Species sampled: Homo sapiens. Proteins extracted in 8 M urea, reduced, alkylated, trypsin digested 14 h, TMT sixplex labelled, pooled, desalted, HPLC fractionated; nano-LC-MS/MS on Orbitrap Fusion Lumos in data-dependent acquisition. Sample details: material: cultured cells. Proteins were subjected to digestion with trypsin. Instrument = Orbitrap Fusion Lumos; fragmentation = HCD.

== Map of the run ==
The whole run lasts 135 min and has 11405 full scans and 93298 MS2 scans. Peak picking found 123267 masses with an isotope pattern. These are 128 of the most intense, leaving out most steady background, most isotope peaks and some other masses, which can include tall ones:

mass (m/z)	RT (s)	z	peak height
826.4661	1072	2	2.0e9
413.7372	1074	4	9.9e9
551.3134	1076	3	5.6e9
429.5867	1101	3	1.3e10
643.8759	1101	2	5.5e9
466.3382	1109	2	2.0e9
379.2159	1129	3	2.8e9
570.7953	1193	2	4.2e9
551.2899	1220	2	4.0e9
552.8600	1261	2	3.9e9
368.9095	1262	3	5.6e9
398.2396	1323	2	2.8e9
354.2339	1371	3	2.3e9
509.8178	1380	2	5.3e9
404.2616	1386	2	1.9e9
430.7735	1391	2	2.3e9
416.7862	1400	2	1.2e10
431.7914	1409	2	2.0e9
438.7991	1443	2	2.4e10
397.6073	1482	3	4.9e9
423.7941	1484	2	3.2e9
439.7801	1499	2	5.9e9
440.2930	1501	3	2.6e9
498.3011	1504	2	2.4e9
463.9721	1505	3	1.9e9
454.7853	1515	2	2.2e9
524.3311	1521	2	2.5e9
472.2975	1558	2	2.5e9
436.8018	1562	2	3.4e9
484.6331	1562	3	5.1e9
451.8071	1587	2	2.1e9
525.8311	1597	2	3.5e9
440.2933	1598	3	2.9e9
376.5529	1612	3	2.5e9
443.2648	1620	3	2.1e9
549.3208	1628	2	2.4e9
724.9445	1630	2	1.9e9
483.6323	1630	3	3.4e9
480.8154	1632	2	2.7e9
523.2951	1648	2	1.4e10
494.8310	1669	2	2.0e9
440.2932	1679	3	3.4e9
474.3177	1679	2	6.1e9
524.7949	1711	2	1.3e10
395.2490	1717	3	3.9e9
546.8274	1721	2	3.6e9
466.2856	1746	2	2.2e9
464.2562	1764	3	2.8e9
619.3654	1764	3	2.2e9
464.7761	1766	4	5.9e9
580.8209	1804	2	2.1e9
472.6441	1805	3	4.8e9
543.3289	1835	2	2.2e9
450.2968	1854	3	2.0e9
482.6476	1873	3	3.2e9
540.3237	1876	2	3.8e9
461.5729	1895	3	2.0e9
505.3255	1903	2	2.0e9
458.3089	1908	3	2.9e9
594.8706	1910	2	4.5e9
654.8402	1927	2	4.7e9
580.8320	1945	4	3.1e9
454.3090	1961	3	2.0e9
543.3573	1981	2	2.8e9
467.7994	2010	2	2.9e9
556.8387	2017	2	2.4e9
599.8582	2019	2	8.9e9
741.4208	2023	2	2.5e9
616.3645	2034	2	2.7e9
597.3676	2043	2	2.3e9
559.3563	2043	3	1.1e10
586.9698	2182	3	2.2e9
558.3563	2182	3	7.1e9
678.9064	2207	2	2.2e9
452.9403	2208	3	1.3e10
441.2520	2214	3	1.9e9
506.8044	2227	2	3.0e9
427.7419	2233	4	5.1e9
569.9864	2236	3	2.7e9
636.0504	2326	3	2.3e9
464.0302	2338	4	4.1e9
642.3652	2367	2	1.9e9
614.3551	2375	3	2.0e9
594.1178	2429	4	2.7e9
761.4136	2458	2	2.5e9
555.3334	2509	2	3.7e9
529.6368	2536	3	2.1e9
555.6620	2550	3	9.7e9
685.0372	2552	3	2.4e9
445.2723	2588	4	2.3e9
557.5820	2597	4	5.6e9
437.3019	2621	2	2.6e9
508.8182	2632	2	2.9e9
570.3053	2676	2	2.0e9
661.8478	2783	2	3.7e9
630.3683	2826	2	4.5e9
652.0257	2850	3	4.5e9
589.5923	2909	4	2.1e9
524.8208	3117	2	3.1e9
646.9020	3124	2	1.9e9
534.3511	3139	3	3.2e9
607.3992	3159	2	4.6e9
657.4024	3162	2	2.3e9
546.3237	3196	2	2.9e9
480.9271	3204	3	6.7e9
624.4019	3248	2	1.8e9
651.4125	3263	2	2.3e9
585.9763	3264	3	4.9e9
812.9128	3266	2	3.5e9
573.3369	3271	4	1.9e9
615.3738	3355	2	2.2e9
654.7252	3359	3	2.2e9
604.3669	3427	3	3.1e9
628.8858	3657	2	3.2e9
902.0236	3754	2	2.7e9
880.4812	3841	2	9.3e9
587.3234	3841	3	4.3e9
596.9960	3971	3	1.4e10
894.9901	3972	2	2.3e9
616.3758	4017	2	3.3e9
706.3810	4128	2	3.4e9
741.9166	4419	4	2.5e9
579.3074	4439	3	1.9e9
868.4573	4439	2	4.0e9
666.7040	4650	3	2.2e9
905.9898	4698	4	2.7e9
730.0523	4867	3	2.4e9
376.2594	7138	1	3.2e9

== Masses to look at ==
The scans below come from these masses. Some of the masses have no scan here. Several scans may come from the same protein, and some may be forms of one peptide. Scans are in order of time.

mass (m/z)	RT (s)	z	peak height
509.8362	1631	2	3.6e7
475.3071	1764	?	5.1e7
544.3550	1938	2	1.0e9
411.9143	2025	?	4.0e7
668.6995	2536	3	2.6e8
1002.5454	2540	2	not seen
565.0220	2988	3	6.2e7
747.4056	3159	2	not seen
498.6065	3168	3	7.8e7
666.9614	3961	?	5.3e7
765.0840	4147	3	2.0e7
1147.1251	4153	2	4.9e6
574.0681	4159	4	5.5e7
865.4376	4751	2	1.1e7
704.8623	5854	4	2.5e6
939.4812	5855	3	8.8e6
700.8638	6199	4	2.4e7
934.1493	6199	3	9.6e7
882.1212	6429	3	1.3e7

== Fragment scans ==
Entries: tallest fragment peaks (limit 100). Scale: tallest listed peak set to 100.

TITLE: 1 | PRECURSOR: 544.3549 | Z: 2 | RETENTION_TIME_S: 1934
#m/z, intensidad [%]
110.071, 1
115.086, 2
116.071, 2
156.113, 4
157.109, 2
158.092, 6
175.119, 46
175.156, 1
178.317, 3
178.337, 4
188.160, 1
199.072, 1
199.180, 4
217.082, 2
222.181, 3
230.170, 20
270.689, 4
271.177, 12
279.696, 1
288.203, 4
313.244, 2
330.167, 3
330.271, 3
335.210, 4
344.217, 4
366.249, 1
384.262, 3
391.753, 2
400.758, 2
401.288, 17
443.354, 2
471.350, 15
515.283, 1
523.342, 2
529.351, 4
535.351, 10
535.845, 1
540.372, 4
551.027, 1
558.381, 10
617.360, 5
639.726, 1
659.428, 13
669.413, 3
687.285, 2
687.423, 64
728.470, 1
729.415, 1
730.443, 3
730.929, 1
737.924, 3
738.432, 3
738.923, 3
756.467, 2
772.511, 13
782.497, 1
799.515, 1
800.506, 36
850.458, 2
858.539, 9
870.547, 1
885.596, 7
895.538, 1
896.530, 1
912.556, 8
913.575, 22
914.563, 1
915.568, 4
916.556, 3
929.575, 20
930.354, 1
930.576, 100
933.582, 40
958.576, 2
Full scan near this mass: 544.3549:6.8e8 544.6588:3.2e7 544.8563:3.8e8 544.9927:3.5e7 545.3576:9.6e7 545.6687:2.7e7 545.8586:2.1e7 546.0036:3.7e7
Likeliest peptide: K(+229.16)LSELLR 40%; else (+229.16)-KLSELLR 35%; else something unlisted 25%
The site of the modification is ambiguous.
Protein: Heat shock protein HSP 90-alpha (HSP90AA1, P07900), if the peptide is right
Assignments, assuming the first: {"157.109": "y1-H2O", "158.092": "y1-NH3", "175.119": "y1", "199.072": "int SE-H2O", "217.082": "int SE", "230.170": "cleaved tag", "271.177": "y2-NH3", "288.203": "y2", "330.167": "int LSE", "330.271": "a1", "335.210": "b4-H2O 2+", "344.217": "b4 2+", "384.262": "y3-NH3", "391.753": "b5-H2O 2+", "400.758": "b5 2+", "401.288": "y3", "443.354": "a2", "471.350": "b2", "535.351": "precursor-H2O 2+", "535.845": "precursor-NH3 2+", "540.372": "b3-H2O", "558.381": "b3", "617.360": "y5", "659.428": "a4", "669.413": "b4-H2O", "687.423": "b4", "730.443": "y6", "772.511": "a5", "782.497": "b5-H2O", "800.506": "b5"}

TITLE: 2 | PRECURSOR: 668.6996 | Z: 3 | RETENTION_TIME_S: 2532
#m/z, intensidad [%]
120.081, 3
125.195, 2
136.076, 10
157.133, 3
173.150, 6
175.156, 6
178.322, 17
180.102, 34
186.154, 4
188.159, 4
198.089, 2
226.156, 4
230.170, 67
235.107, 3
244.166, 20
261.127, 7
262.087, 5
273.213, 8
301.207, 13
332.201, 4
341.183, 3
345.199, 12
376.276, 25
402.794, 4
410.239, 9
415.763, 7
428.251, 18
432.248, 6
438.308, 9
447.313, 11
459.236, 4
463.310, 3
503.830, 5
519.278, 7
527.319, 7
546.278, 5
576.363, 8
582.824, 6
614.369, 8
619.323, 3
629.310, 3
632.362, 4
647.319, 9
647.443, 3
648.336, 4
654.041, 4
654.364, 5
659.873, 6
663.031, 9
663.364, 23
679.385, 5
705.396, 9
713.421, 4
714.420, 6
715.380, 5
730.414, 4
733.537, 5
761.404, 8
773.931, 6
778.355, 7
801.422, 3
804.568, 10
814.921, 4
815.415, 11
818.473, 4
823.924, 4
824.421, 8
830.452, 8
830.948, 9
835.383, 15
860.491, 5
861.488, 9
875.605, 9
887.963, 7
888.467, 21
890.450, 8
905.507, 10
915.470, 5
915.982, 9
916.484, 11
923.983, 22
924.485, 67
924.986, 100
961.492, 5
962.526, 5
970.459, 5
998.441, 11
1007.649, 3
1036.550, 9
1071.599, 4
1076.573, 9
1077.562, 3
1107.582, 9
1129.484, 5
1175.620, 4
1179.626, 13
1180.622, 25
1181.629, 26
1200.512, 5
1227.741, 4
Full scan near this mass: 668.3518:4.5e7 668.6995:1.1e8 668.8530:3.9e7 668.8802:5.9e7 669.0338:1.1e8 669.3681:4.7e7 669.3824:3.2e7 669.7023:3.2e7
Likeliest peptide: (+229.16)-DNSTMGYMAAK(+229.16)K(+229.16) 99%
Protein: Heat shock protein HSP 90-alpha (HSP90AA1, P07900)
Assignments: {"136.076": "Y immonium", "230.170": "cleaved tag", "345.199": "b1", "376.276": "y1", "402.794": "y3 2+", "438.308": "y4 2+", "459.236": "b2", "503.830": "y5 2+", "546.278": "b3", "619.323": "a4", "629.310": "b4-H2O", "647.319": "b4", "663.031": "precursor-NH3 3+", "679.385": "y8 2+", "733.537": "y2", "778.355": "b5", "804.568": "y3", "814.921": "b11 2+", "830.452": "y11 2+", "830.948": "y11 2+ M+1", "835.383": "b6", "875.605": "y4", "998.441": "b7", "1129.484": "b8", "1200.512": "b9"}
Probably mixed in: (+229.16)-AMSLEEAK(+229.16), charge 2, m/z 668.88; its peaks: b2 432.248, y2 447.313, b3 519.278, b4 632.362, y4 705.396, b5 761.404, b6 890.450, b7 961.492, y7 1036.550

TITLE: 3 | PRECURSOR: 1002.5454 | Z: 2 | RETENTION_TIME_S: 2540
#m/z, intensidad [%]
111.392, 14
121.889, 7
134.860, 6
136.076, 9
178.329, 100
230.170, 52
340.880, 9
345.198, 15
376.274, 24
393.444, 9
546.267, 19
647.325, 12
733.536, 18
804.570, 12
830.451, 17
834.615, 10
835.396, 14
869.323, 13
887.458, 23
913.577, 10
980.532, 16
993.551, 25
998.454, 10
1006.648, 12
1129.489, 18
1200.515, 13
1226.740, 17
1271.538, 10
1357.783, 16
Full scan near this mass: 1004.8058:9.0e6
Same neutral mass as scan 2, in a different charge state and at about the same time. The peaks in common include that scan's b6, b7, b8, b9, y1, y2, y3 and y11 2+.
Likeliest peptide: (+229.16)-DNSTMGYMAAK(+229.16)K(+229.16) 99%
Protein: Heat shock protein HSP 90-alpha (HSP90AA1, P07900)
Assignments: {"136.076": "Y immonium", "230.170": "cleaved tag", "345.198": "b1", "376.274": "y1", "546.267": "b3", "647.325": "b4", "733.536": "y2", "804.570": "y3", "830.451": "y11 2+", "835.396": "b6", "993.551": "precursor-H2O 2+", "998.454": "b7", "1006.648": "y5", "1129.489": "b8", "1200.515": "b9", "1226.740": "y7", "1271.538": "b10", "1357.783": "y8"}

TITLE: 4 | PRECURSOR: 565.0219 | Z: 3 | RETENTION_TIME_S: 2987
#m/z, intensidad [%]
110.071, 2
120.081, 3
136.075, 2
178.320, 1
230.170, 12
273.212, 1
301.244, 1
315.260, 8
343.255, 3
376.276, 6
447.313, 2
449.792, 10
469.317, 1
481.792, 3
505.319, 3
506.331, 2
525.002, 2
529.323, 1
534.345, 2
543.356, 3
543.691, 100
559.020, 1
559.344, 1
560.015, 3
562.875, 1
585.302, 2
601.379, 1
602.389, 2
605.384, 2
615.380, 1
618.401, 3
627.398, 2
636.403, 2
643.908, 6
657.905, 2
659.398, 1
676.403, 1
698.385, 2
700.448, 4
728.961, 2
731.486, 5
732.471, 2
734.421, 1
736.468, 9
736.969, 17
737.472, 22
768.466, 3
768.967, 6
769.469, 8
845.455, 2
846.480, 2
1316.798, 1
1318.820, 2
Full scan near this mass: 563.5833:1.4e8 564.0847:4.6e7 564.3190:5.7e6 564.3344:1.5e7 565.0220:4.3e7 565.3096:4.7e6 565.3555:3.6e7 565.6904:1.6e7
Likeliest peptide: (+229.16)-IM(+15.99)K(+229.16)DILEK(+229.16) 90%
Protein: Heat shock protein HSP 90-alpha (HSP90AA1, P07900)
Assignments: {"230.170": "cleaved tag", "315.260": "a1", "343.255": "b1", "376.276": "y1", "481.792": "b4 2+", "505.319": "y2", "529.323": "b5-H2O 2+", "543.691": "precursor-CH4SO 3+", "559.020": "precursor-H2O 3+", "559.344": "precursor-NH3 3+", "601.379": "y3-NH3", "602.389": "y6 2+", "618.401": "y3", "659.398": "b7 2+", "731.486": "y4"}

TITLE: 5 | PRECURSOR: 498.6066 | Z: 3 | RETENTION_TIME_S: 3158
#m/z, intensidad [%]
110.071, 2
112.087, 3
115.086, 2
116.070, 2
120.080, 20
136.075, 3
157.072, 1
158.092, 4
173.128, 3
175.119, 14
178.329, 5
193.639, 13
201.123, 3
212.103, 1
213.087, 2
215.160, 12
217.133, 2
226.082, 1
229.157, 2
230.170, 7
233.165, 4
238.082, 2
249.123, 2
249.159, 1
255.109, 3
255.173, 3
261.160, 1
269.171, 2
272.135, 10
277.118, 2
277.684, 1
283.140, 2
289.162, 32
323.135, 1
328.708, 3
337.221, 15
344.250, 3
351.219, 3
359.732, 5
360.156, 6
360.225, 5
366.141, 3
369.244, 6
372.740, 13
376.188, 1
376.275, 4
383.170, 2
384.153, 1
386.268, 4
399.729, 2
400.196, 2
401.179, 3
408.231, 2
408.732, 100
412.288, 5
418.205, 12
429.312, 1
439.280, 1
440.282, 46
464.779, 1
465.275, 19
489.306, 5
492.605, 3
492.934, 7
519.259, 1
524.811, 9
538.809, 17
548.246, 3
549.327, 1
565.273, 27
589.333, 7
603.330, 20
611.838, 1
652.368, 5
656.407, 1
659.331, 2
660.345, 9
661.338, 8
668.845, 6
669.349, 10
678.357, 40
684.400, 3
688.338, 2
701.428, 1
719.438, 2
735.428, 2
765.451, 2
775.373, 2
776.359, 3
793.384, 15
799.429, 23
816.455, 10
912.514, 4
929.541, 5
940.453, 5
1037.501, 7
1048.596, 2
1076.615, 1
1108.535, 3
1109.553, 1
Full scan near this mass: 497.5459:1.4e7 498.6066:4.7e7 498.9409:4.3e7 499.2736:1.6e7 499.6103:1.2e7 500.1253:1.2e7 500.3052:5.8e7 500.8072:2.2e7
Likeliest peptide: (+229.16)-RAPFDLFENR 99%
Protein: Heat shock protein HSP 90-alpha (HSP90AA1, P07900)
Assignments: {"112.087": "R-NH3 immonium", "120.080": "F immonium", "158.092": "y1-NH3", "175.119": "y1", "193.639": "b1 2+", "229.157": "b2 2+", "230.170": "cleaved tag", "233.165": "int LF-CO", "249.123": "int FE-CO", "261.160": "int LF", "269.171": "b3-NH3 2+", "272.135": "y2-NH3", "277.118": "int FE", "277.684": "b3 2+", "283.140": "y4 2+", "289.162": "y2", "351.219": "b4 2+", "360.156": "int PFD", "376.188": "int FDL", "386.268": "b1", "399.729": "b5-H2O 2+", "400.196": "y3-H2O", "401.179": "y3-NH3", "408.732": "b5 2+", "418.205": "y3", "429.312": "a2", "440.282": "b2-NH3", "465.275": "b6 2+", "492.605": "precursor-H2O 3+", "492.934": "precursor-NH3 3+", "519.259": "y8 2+", "538.809": "b7 2+", "548.246": "y4-NH3", "565.273": "y4", "603.330": "b8 2+", "660.345": "b9 2+", "678.357": "y5", "684.400": "b4-NH3", "701.428": "b4", "775.373": "y6-H2O", "776.359": "y6-NH3", "793.384": "y6", "799.429": "b5-NH3", "816.455": "b5", "912.514": "b6-NH3", "929.541": "b6", "940.453": "y7", "1037.501": "y8", "1076.615": "b7", "1108.535": "y9"}

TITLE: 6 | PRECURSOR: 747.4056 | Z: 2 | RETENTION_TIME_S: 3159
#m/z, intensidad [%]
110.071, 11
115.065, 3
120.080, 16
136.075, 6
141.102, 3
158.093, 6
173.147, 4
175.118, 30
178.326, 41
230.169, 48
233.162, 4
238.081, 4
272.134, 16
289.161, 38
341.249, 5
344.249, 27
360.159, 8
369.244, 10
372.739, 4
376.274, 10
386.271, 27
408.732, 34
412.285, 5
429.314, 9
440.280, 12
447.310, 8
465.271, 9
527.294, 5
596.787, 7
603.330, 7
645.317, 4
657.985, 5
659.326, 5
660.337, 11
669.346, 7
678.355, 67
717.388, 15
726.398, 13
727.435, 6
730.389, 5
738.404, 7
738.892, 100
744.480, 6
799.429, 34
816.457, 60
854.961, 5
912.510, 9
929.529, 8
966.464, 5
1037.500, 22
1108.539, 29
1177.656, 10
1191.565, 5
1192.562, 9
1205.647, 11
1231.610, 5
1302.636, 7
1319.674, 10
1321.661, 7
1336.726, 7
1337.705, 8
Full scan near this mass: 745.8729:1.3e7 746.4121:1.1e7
The same neutral mass as scan 5, at another charge and at about the same time. The peaks in common include scan 5's b6, b6 2+, b8 2+, y1, y2, y5, y8 and y9.
Likeliest peptide: (+229.16)-RAPFDLFENR 99%
Protein: Heat shock protein HSP 90-alpha (HSP90AA1, P07900)
Assignments: {"120.080": "F immonium", "158.093": "y1-NH3", "175.118": "y1", "230.169": "cleaved tag", "272.134": "y2-NH3", "289.161": "y2", "386.271": "b1", "408.732": "b5 2+", "429.314": "a2", "440.280": "b2-NH3", "465.271": "b6 2+", "603.330": "b8 2+", "660.337": "y5-H2O", "678.355": "y5", "738.404": "precursor-H2O 2+", "738.892": "precursor-NH3 2+", "799.429": "b5-NH3", "816.457": "b5", "912.510": "b6-NH3", "929.529": "b6", "1037.500": "y8", "1108.539": "y9", "1177.656": "a8", "1205.647": "b8", "1319.674": "b9"}

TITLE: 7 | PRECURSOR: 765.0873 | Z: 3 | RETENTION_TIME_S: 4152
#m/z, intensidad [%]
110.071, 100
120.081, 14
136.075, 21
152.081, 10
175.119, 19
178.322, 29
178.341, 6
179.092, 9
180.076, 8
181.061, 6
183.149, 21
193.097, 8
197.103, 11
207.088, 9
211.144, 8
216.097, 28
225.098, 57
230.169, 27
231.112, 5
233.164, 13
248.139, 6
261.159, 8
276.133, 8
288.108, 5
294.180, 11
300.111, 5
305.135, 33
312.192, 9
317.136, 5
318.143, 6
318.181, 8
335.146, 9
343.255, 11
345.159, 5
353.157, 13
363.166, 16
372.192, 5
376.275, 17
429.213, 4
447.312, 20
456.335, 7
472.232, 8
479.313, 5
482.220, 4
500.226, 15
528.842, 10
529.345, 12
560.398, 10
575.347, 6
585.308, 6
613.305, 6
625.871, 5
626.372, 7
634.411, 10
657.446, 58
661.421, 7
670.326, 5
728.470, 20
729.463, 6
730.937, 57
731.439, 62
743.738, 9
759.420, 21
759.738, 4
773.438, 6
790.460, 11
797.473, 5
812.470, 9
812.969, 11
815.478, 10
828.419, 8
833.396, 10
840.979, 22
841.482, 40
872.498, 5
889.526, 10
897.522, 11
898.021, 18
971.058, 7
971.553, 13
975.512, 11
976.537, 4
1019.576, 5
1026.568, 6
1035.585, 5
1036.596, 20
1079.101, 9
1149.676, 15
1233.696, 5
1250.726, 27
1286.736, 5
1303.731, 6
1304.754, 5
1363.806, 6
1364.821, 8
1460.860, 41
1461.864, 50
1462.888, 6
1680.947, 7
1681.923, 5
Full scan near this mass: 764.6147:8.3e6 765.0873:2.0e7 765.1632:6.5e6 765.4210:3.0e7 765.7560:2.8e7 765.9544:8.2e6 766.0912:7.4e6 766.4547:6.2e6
Likeliest peptide: HSQFIGYPITLFVEK(+229.16)ER 99%
Protein: Heat shock protein HSP 90-alpha (HSP90AA1, P07900)
Assignments: {"110.071": "H immonium", "120.081": "F immonium", "136.075": "Y immonium", "175.119": "y1", "183.149": "int PI-CO", "197.103": "a2", "207.088": "b2-H2O", "211.144": "int PI", "216.097": "int SQ", "225.098": "b2", "230.169": "cleaved tag", "233.164": "int FI-CO", "248.139": "int QF-CO", "261.159": "int FI", "276.133": "int QF", "294.180": "int PIT-H2O", "312.192": "int PIT", "318.143": "int GYP", "318.181": "int FIG", "335.146": "b3-H2O", "353.157": "b3", "363.166": "int SQF", "472.232": "a4", "482.220": "b4-H2O", "500.226": "b4", "575.347": "y7 2+", "613.305": "b5", "625.871": "y8 2+", "626.372": "y8 2+ M+1", "661.421": "y3", "670.326": "b6", "730.937": "y10 2+", "731.439": "y10 2+ M+1", "759.420": "precursor-NH3 3+", "773.438": "y4-NH3", "790.460": "y4", "812.470": "y11 2+", "812.969": "y11 2+ M+1", "833.396": "b7", "840.979": "y12 2+", "841.482": "y12 2+ M+1", "872.498": "y5-NH3", "889.526": "y5", "897.522": "y13 2+", "898.021": "y13 2+ M+1", "971.058": "y14 2+", "971.553": "y14 2+ M+1", "1019.576": "y6-NH3", "1026.568": "y15-NH3 2+", "1036.596": "y6", "1149.676": "y7", "1233.696": "y8-NH3", "1250.726": "y8", "1363.806": "y9", "1364.821": "y9 M+1", "1460.860": "y10", "1461.864": "y10 M+1", "1680.947": "y12"}

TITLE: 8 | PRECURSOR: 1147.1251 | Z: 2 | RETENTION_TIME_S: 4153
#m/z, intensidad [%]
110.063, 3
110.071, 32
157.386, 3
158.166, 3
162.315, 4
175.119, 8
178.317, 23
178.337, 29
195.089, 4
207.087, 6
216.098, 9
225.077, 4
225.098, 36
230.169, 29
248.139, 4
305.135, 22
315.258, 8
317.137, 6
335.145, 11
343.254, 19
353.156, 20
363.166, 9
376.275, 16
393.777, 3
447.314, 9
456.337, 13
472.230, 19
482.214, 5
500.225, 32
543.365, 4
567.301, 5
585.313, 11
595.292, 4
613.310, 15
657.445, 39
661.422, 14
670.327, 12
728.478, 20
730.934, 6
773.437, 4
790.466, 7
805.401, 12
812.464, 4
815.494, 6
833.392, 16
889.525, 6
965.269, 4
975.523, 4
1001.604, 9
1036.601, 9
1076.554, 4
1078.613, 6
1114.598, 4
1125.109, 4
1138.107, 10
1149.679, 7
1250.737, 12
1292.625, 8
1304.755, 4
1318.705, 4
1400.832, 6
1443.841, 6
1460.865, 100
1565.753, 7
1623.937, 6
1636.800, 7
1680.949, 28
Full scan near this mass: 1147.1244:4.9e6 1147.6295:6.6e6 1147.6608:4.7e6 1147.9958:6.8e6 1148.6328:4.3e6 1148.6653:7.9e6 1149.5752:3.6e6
Same neutral mass as scan 7, in a different charge state and at about the same time. Recurring here: scan 7's y5, y6, y7, y8, y10, y10 2+, y11 2+ and y12.
Likeliest peptide: HSQFIGYPITLFVEK(+229.16)ER 99%
Protein: Heat shock protein HSP 90-alpha (HSP90AA1, P07900)
Assignments: {"110.071": "H immonium", "175.119": "y1", "207.087": "b2-H2O", "216.098": "int SQ", "225.098": "b2", "230.169": "cleaved tag", "335.145": "b3-H2O", "353.156": "b3", "363.166": "int SQF", "472.230": "a4", "482.214": "b4-H2O", "500.225": "b4", "585.313": "a5", "595.292": "b5-H2O", "613.310": "b5", "661.422": "y3", "670.327": "b6", "730.934": "y10 2+", "773.437": "y4-NH3", "790.466": "y4", "805.401": "a7", "812.464": "y11 2+", "833.392": "b7", "889.525": "y5", "1036.601": "y6", "1078.613": "y16 2+", "1138.107": "precursor-H2O 2+", "1149.679": "y7", "1250.737": "y8", "1443.841": "y10-NH3", "1460.865": "y10", "1623.937": "y11", "1680.949": "y12"}

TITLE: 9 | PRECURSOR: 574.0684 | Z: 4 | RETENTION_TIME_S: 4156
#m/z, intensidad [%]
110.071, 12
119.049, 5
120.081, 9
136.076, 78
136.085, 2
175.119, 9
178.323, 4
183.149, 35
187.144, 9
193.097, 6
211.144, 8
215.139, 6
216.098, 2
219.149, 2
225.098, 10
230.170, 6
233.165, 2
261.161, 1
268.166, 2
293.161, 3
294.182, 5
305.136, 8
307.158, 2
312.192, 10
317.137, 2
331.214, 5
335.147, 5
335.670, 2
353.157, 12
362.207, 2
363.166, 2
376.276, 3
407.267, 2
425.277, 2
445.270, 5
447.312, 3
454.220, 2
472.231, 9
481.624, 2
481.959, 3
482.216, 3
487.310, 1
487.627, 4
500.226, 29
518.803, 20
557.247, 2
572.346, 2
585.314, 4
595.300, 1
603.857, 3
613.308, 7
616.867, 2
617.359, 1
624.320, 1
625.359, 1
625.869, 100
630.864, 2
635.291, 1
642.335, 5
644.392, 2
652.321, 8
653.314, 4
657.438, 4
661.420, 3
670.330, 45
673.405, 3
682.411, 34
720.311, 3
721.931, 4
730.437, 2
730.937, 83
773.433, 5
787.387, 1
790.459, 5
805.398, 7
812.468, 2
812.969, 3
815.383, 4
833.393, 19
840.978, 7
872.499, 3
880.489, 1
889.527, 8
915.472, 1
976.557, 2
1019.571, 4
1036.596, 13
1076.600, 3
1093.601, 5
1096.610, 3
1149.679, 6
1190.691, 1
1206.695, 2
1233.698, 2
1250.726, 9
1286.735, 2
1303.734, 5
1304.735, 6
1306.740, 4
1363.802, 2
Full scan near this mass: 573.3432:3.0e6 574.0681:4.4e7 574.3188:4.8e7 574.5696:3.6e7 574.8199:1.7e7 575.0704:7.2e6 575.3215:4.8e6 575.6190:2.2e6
The same neutral mass as scan 7, at another charge and at about the same time. Shared peaks include scan 7's y6, y7, y8, y8 2+, y9, y10 2+, y11 2+ and y12 2+.
Likeliest peptide: HSQFIGYPITLFVEK(+229.16)ER 99%
Protein: Heat shock protein HSP 90-alpha (HSP90AA1, P07900)
Assignments: {"110.071": "H immonium", "120.081": "F immonium", "136.076": "Y immonium", "175.119": "y1", "183.149": "int PI-CO", "187.144": "int IT-CO", "211.144": "int PI", "215.139": "int IT", "216.098": "int SQ", "225.098": "b2", "230.170": "cleaved tag", "233.165": "int FI-CO", "261.161": "int FI", "294.182": "int PIT-H2O", "307.158": "b5 2+", "312.192": "int PIT", "331.214": "y3 2+", "335.147": "b3-H2O", "335.670": "b6 2+", "353.157": "b3", "362.207": "int TLF", "363.166": "int SQF", "425.277": "int PITL", "445.270": "y5 2+", "472.231": "a4", "482.216": "b4-H2O", "487.310": "int EK(+229.16)", "487.627": "y10 3+", "500.226": "b4", "518.803": "y6 2+", "572.346": "int PITLF", "585.314": "a5", "595.300": "b5-H2O", "613.308": "b5", "616.867": "y8-H2O 2+", "617.359": "y8-NH3 2+", "625.869": "y8 2+", "642.335": "a6", "644.392": "y3-NH3", "652.321": "b6-H2O", "661.420": "y3", "670.330": "b6", "673.405": "y9-H2O 2+", "682.411": "y9 2+", "721.931": "y10-H2O 2+", "730.937": "y10 2+", "773.433": "y4-NH3", "790.459": "y4", "805.398": "a7", "812.468": "y11 2+", "812.969": "y11 2+ M+1", "815.383": "b7-H2O", "833.393": "b7", "840.978": "y12 2+", "872.499": "y5-NH3", "889.527": "y5", "1019.571": "y6-NH3", "1036.596": "y6", "1149.679": "y7", "1233.698": "y8-NH3", "1250.726": "y8", "1363.802": "y9"}

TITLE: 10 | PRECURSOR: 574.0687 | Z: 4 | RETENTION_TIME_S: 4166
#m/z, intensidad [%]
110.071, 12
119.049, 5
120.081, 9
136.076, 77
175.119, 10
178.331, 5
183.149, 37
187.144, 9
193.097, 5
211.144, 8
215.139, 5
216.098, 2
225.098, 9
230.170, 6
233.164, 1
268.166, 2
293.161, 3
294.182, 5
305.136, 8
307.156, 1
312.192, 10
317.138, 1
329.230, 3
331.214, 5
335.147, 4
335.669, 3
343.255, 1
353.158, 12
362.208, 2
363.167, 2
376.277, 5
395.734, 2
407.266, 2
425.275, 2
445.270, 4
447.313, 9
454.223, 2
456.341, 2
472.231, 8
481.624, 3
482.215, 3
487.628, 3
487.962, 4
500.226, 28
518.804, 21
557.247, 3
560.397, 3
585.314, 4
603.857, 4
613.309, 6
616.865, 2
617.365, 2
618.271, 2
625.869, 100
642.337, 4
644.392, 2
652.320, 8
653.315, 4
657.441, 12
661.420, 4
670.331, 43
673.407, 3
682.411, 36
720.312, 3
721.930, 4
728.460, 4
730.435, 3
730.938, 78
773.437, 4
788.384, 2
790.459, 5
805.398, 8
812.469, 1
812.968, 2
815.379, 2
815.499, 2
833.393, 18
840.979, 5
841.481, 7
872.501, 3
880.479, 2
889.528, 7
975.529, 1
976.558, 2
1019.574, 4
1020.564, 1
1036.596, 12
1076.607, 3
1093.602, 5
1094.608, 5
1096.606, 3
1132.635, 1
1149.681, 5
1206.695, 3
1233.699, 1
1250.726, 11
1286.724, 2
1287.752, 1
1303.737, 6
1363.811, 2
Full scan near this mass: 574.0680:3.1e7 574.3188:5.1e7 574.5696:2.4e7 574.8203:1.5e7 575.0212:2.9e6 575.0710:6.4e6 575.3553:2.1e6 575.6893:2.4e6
The same precursor as scan 9 and at about the same time. Recurring here: that scan's y8, y8 2+, y9, y9 2+, y10 2+, y10 3+, y11 2+ and y12 2+.
Likeliest peptide: HSQFIGYPITLFVEK(+229.16)ER 99%
Protein: Heat shock protein HSP 90-alpha (HSP90AA1, P07900)
Assignments: {"110.071": "H immonium", "120.081": "F immonium", "136.076": "Y immonium", "175.119": "y1", "183.149": "int PI-CO", "187.144": "int IT-CO", "211.144": "int PI", "215.139": "int IT", "216.098": "int SQ", "225.098": "b2", "230.170": "cleaved tag", "294.182": "int PIT-H2O", "307.156": "b5 2+", "312.192": "int PIT", "331.214": "y3 2+", "335.147": "b3-H2O", "335.669": "b6 2+", "353.158": "b3", "362.208": "int TLF", "363.167": "int SQF", "395.734": "y4 2+", "425.275": "int PITL", "445.270": "y5 2+", "472.231": "a4", "482.215": "b4-H2O", "487.628": "y10 3+", "487.962": "y10 3+ M+1", "500.226": "b4", "518.804": "y6 2+", "585.314": "a5", "613.309": "b5", "616.865": "y8-H2O 2+", "617.365": "y8-H2O 2+ M+1", "625.869": "y8 2+", "642.337": "a6", "644.392": "y3-NH3", "652.320": "b6-H2O", "661.420": "y3", "670.331": "b6", "673.407": "y9-H2O 2+", "682.411": "y9 2+", "721.930": "y10-H2O 2+", "730.938": "y10 2+", "773.437": "y4-NH3", "790.459": "y4", "805.398": "a7", "812.469": "y11 2+", "812.968": "y11 2+ M+1", "815.379": "b7-H2O", "833.393": "b7", "840.979": "y12 2+", "841.481": "y12 2+ M+1", "872.501": "y5-NH3", "889.528": "y5", "1019.574": "y6-NH3", "1036.596": "y6", "1149.681": "y7", "1233.699": "y8-NH3", "1250.726": "y8", "1363.811": "y9"}

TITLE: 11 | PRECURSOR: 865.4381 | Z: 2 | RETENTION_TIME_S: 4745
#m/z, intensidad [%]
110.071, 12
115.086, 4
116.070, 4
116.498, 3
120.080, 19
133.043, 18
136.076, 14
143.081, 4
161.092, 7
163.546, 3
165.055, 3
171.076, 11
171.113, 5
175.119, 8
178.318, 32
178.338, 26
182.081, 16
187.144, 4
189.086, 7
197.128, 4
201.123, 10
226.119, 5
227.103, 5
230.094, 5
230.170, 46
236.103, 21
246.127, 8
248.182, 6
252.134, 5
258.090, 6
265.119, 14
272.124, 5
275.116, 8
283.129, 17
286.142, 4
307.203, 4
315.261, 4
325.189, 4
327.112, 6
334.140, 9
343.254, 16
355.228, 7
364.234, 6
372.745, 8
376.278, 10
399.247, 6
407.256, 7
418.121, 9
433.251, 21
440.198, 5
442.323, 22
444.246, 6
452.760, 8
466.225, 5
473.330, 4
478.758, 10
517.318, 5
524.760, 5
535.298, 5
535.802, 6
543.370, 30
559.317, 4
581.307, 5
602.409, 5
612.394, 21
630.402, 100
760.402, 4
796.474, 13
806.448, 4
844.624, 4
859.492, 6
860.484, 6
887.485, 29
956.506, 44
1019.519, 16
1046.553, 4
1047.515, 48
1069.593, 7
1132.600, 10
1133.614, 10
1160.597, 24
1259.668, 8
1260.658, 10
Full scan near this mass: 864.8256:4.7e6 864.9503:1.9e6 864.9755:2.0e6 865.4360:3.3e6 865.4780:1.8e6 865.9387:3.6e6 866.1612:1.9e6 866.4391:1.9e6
Likeliest peptide: (+229.16)-LVTSPC(+57.02)C(+57.02)IVTSTY 99%
Protein: Heat shock protein HSP 90-alpha (HSP90AA1, P07900)
Assignments: {"133.043": "C(cam) immonium", "136.076": "Y immonium", "182.081": "y1", "230.170": "cleaved tag", "265.119": "y2-H2O", "283.129": "y2", "286.142": "int TSP", "315.261": "a1", "343.254": "b1", "418.121": "int PC(+57.02)C(+57.02)", "442.323": "b2", "543.370": "b3", "602.409": "a4", "612.394": "b4-H2O", "630.402": "b4", "859.492": "a6", "887.485": "b6", "1019.519": "a7", "1047.515": "b7", "1132.600": "a8", "1160.597": "b8", "1259.668": "b9"}

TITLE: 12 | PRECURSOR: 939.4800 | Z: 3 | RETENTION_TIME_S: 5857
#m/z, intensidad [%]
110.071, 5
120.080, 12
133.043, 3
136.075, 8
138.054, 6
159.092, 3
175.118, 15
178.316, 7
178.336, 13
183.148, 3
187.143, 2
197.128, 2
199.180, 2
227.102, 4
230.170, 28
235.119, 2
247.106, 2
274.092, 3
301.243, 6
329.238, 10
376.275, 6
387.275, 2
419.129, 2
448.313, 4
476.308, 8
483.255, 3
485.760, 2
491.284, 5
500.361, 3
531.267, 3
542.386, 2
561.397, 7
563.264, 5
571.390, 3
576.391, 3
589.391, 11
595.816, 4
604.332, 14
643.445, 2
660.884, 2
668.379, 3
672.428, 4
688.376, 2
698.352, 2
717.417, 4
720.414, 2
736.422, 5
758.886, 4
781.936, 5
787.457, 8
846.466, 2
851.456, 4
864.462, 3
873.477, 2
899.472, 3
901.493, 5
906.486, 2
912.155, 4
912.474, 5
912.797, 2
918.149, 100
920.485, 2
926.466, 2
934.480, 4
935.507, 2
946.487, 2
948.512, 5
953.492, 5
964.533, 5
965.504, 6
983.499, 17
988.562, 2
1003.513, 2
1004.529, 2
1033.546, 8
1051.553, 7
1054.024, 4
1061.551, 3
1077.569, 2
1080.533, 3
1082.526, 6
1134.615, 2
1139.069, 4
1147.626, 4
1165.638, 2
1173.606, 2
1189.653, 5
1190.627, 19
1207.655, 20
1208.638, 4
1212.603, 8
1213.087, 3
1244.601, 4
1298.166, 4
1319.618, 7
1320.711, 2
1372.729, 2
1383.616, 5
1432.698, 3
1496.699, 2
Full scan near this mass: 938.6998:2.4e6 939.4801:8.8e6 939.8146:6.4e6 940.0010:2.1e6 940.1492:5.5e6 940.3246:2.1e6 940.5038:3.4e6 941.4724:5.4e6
Likeliest peptide: (+229.16)-VFIM(+15.99)DNC(+57.02)EELIPEYLNFIRGV 99%
Protein: Heat shock protein HSP 90-alpha (HSP90AA1, P07900)
Assignments: {"120.080": "F immonium", "133.043": "C(cam) immonium", "136.075": "Y immonium", "230.170": "cleaved tag", "301.243": "a1", "329.238": "b1", "448.313": "a2", "476.308": "b2", "491.284": "y8 2+", "561.397": "a3", "571.390": "b3-H2O", "589.391": "b3", "595.816": "y10-NH3 2+", "604.332": "y10 2+", "672.428": "b4-CH4SO", "688.376": "y6-NH3", "717.417": "y12 2+", "736.422": "b4", "781.936": "y13 2+", "787.457": "b5-CH4SO", "846.466": "y14 2+", "851.456": "b5", "918.149": "precursor-CH4SO 3+", "926.466": "y15 2+", "964.533": "y8-NH3", "965.504": "b6", "983.499": "y16 2+", "1189.653": "y10-H2O", "1190.627": "y10-NH3", "1207.655": "y10", "1212.603": "y20-CH4SO 2+", "1244.601": "y20 2+", "1319.618": "b9-CH4SO", "1320.711": "y11", "1383.616": "b9", "1432.698": "b10-CH4SO", "1496.699": "b10"}

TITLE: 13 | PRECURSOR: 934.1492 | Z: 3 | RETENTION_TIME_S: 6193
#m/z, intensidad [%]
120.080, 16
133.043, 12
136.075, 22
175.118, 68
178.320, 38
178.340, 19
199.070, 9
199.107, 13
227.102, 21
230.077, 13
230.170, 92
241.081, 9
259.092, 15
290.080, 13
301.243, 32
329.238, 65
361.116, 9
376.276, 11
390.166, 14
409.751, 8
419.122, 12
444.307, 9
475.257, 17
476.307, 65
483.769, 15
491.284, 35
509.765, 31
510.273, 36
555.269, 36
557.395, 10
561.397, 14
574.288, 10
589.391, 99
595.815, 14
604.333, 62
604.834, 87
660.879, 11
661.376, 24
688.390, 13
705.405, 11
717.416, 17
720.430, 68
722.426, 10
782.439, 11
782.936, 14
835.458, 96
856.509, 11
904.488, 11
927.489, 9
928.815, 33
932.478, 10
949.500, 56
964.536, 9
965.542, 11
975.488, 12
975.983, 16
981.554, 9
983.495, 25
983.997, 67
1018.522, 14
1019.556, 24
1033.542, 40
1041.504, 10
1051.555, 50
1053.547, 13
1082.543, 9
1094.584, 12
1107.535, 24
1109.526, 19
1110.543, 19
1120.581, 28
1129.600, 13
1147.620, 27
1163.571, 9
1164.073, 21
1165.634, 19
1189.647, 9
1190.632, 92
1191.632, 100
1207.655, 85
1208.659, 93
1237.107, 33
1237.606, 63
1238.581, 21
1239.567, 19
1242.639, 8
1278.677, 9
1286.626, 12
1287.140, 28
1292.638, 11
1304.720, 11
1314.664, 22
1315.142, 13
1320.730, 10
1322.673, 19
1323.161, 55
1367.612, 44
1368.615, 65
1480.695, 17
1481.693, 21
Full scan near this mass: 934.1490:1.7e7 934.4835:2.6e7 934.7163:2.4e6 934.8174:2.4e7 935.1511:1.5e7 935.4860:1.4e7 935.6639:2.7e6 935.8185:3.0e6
Relative to scan 12, this peptide measures about 15.99 Da lighter. The peaks in common include that scan's b2, b3, y8 2+, y10, y10 2+, y11, y12 2+ and y16 2+. Moved by the same mass: that scan's b4 to 720.430, b5 to 835.458, b6 to 949.500, b9 to 1367.612, b10 to 1480.695.
Likeliest peptide: (+229.16)-VFIMDNC(+57.02)EELIPEYLNFIRGV 99%
Protein: Heat shock protein HSP 90-alpha (HSP90AA1, P07900)
Assignments: {"120.080": "F immonium", "133.043": "C(cam) immonium", "136.075": "Y immonium", "230.170": "cleaved tag", "301.243": "a1", "329.238": "b1", "361.116": "int MDN", "390.166": "int PEY", "409.751": "y7 2+", "419.122": "int C(+57.02)EE", "476.307": "b2", "491.284": "y8 2+", "561.397": "a3", "589.391": "b3", "595.815": "y10-NH3 2+", "604.333": "y10 2+", "604.834": "y10 2+ M+1", "660.879": "y11 2+", "688.390": "y6-NH3", "705.405": "y6", "717.416": "y12 2+", "720.430": "b4", "835.458": "b5", "932.478": "b6-NH3", "949.500": "b6", "964.536": "y8-NH3", "965.542": "y8-NH3 M+1", "981.554": "y8", "983.495": "y16 2+", "1109.526": "b7", "1189.647": "y10-H2O", "1190.632": "y10-NH3", "1191.632": "y10-NH3 M+1", "1207.655": "y10", "1208.659": "y10 M+1", "1238.581": "b8", "1320.730": "y11", "1367.612": "b9", "1368.615": "b9 M+1", "1480.695": "b10", "1481.693": "b10 M+1"}

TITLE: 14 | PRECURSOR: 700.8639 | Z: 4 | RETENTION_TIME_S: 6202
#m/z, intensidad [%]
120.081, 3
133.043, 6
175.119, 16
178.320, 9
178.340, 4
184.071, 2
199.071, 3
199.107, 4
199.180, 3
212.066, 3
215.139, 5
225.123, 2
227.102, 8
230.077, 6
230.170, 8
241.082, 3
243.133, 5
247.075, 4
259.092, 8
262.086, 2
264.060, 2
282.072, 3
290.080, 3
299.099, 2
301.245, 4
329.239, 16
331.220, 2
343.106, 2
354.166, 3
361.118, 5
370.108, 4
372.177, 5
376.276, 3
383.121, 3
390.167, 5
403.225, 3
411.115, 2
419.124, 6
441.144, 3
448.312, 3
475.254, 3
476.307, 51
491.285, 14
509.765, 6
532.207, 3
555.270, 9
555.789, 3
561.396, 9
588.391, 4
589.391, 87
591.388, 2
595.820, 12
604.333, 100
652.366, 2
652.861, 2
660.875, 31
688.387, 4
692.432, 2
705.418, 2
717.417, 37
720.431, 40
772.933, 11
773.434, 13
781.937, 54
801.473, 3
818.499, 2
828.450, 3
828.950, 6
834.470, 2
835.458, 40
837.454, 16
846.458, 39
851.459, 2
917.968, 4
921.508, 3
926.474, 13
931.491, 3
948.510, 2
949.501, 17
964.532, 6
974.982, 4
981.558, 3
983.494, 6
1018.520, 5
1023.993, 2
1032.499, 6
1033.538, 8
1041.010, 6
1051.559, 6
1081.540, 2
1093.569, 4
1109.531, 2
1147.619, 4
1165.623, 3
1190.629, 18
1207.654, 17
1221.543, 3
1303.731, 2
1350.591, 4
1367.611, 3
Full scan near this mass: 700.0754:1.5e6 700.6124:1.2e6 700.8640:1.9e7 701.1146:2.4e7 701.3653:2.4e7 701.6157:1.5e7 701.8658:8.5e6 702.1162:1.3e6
The same neutral mass as scan 13, in a different charge state and at about the same time. Shared peaks include scan 13's y6, y8, y8 2+, y10, y10 2+, y11 2+, y12 2+ and y16 2+.
Likeliest peptide: (+229.16)-VFIMDNC(+57.02)EELIPEYLNFIRGV 99%
Protein: Heat shock protein HSP 90-alpha (HSP90AA1, P07900)
Assignments: {"120.081": "F immonium", "133.043": "C(cam) immonium", "199.107": "int PE-CO", "215.139": "int EL-CO", "225.123": "int EL-H2O", "227.102": "int PE", "230.077": "int DN", "230.170": "cleaved tag", "241.082": "int EE-H2O", "243.133": "int EL", "247.075": "int MD", "259.092": "int EE", "262.086": "int C(+57.02)E-CO", "290.080": "int C(+57.02)E", "301.245": "a1", "329.239": "b1", "354.166": "int EEL-H2O", "361.118": "int MDN", "372.177": "int EEL", "390.167": "int PEY", "419.124": "int C(+57.02)EE", "448.312": "a2", "476.307": "b2", "491.285": "y8 2+", "532.207": "int C(+57.02)EEL", "561.396": "a3", "589.391": "b3", "595.820": "y10-NH3 2+", "604.333": "y10 2+", "652.366": "y11-NH3 2+", "660.875": "y11 2+", "688.387": "y6-NH3", "705.418": "y6", "717.417": "y12 2+", "720.431": "b4", "772.933": "y13-H2O 2+", "773.434": "y13-NH3 2+", "781.937": "y13 2+", "801.473": "y7-NH3", "818.499": "y7", "835.458": "b5", "837.454": "y14-H2O 2+", "846.458": "y14 2+", "917.968": "y15-NH3 2+", "921.508": "a6", "926.474": "y15 2+", "931.491": "b6-H2O", "949.501": "b6", "964.532": "y8-NH3", "974.982": "y16-NH3 2+", "981.558": "y8", "983.494": "y16 2+", "1032.499": "y17-NH3 2+", "1041.010": "y17 2+", "1081.540": "a7", "1093.569": "y9-NH3", "1109.531": "b7", "1190.629": "y10-NH3", "1207.654": "y10", "1221.543": "b8-NH3", "1303.731": "y11-NH3", "1350.591": "b9-NH3", "1367.611": "b9"}

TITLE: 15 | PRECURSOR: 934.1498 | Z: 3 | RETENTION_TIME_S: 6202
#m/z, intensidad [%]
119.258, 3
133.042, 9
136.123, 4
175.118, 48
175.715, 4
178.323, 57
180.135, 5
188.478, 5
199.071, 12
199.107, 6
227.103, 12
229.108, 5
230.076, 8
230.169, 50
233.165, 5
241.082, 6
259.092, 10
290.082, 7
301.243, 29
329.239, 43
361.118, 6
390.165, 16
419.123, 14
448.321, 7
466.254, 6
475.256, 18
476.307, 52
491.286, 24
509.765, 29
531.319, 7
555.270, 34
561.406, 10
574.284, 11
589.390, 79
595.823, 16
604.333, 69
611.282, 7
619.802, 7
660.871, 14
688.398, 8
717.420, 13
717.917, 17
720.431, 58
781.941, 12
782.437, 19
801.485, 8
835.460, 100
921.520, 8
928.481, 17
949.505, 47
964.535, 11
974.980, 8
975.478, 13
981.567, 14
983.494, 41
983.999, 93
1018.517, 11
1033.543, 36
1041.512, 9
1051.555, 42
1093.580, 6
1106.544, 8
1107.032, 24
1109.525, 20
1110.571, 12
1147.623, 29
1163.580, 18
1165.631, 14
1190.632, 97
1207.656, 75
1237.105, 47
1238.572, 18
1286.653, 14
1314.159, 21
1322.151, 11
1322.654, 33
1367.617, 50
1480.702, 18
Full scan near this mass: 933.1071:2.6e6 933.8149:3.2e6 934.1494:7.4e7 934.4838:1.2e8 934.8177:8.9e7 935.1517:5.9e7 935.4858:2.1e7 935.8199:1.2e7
The same neutral mass as scan 14, in a different charge state and at about the same time. Recurring here: that scan's y8, y8 2+, y10, y10 2+, y11 2+, y12 2+, y13 2+ and y16 2+.
Likeliest peptide: (+229.16)-VFIMDNC(+57.02)EELIPEYLNFIRGV 99%
Protein: Heat shock protein HSP 90-alpha (HSP90AA1, P07900)
Assignments: {"133.042": "C(cam) immonium", "199.107": "int PE-CO", "227.103": "int PE", "230.076": "int DN", "230.169": "cleaved tag", "241.082": "int EE-H2O", "259.092": "int EE", "290.082": "int C(+57.02)E", "301.243": "a1", "329.239": "b1", "361.118": "int MDN", "390.165": "int PEY", "419.123": "int C(+57.02)EE", "448.321": "a2", "476.307": "b2", "491.286": "y8 2+", "561.406": "a3", "589.390": "b3", "595.823": "y10-NH3 2+", "604.333": "y10 2+", "660.871": "y11 2+", "717.420": "y12 2+", "717.917": "y12 2+ M+1", "720.431": "b4", "781.941": "y13 2+", "782.437": "y13 2+ M+1", "835.460": "b5", "928.481": "precursor-NH3 3+", "949.505": "b6", "964.535": "y8-NH3", "974.980": "y16-NH3 2+", "975.478": "y16-NH3 2+ M+1", "981.567": "y8", "983.494": "y16 2+", "983.999": "y16 2+ M+1", "1093.580": "y9-NH3", "1106.544": "y18 2+", "1109.525": "b7", "1190.632": "y10-NH3", "1207.656": "y10", "1238.572": "b8", "1367.617": "b9", "1480.702": "b10"}

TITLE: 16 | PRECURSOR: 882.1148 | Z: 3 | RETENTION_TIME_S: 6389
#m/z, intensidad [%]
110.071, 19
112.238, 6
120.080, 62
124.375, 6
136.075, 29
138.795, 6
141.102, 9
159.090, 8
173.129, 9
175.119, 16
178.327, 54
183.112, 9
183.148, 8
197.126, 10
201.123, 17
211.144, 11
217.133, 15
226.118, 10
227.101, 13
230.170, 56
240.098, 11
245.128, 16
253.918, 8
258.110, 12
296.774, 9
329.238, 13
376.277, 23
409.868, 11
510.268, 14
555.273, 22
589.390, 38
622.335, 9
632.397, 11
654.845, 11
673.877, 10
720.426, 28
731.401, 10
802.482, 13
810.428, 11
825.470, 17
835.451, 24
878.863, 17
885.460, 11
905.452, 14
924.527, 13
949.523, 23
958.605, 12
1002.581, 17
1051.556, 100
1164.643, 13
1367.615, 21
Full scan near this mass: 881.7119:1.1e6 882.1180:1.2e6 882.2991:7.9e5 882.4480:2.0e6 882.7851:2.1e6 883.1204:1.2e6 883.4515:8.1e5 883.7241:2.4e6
Against scan 13, this peptide measures about 156.10 Da lighter. Shared peaks include that scan's b1, b3, b4, b5 and b9. Shifted by that mass, divided by the ion's charge: scan 13's y8 to 825.470 (y6 here), y10 to 1051.556 (y8 here), y11 to 1164.643 (y9 here), y16 2+ to 905.452 (y14 2+ here).
Likeliest peptide: (+229.16)-VFIMDNC(+57.02)EELIPEYLNFIR 99%
Protein: Heat shock protein HSP 90-alpha (HSP90AA1, P07900)
Assignments: {"120.080": "F immonium", "136.075": "Y immonium", "175.119": "y1", "183.148": "int IP-CO", "211.144": "int IP", "227.101": "int PE", "230.170": "cleaved tag", "329.238": "b1", "589.390": "b3", "720.426": "b4", "825.470": "y6", "835.451": "b5", "905.452": "y14 2+", "1051.556": "y8", "1164.643": "y9", "1367.615": "b9"}

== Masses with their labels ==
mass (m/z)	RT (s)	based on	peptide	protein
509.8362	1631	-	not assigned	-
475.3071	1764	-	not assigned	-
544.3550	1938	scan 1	K(+229.16)LSELLR (only a guess)	HSP90AA1, if the peptide is right
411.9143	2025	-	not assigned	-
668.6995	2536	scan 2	(+229.16)-DNSTMGYMAAK(+229.16)K(+229.16)	HSP90AA1
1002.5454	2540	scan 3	(+229.16)-DNSTMGYMAAK(+229.16)K(+229.16)	HSP90AA1
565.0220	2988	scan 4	(+229.16)-IM(+15.99)K(+229.16)DILEK(+229.16)	HSP90AA1
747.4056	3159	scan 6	(+229.16)-RAPFDLFENR	HSP90AA1
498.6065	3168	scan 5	(+229.16)-RAPFDLFENR	HSP90AA1
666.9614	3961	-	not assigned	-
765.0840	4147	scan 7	HSQFIGYPITLFVEK(+229.16)ER	HSP90AA1
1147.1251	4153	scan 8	HSQFIGYPITLFVEK(+229.16)ER	HSP90AA1
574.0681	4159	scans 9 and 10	HSQFIGYPITLFVEK(+229.16)ER	HSP90AA1
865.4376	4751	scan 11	(+229.16)-LVTSPC(+57.02)C(+57.02)IVTSTY	HSP90AA1
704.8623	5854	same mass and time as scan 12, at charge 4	(+229.16)-VFIM(+15.99)DNC(+57.02)EELIPEYLNFIRGV	HSP90AA1
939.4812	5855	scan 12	(+229.16)-VFIM(+15.99)DNC(+57.02)EELIPEYLNFIRGV	HSP90AA1
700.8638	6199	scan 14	(+229.16)-VFIMDNC(+57.02)EELIPEYLNFIRGV	HSP90AA1
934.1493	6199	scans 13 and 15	(+229.16)-VFIMDNC(+57.02)EELIPEYLNFIRGV	HSP90AA1
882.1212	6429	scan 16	(+229.16)-VFIMDNC(+57.02)EELIPEYLNFIR	HSP90AA1

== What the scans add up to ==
- Scans 2, 3, 4, 5, 6, 7, 8, 9, 10, 11, 12, 13, 14, 15 and 16: 7 peptides of Heat shock protein HSP 90-alpha (HSP90AA1, P07900). These scans cover residues 210-226, 346-355, 368-388, 574-581, 592-604 and 621-632 of its 732 residues. Scan 1 may belong here too.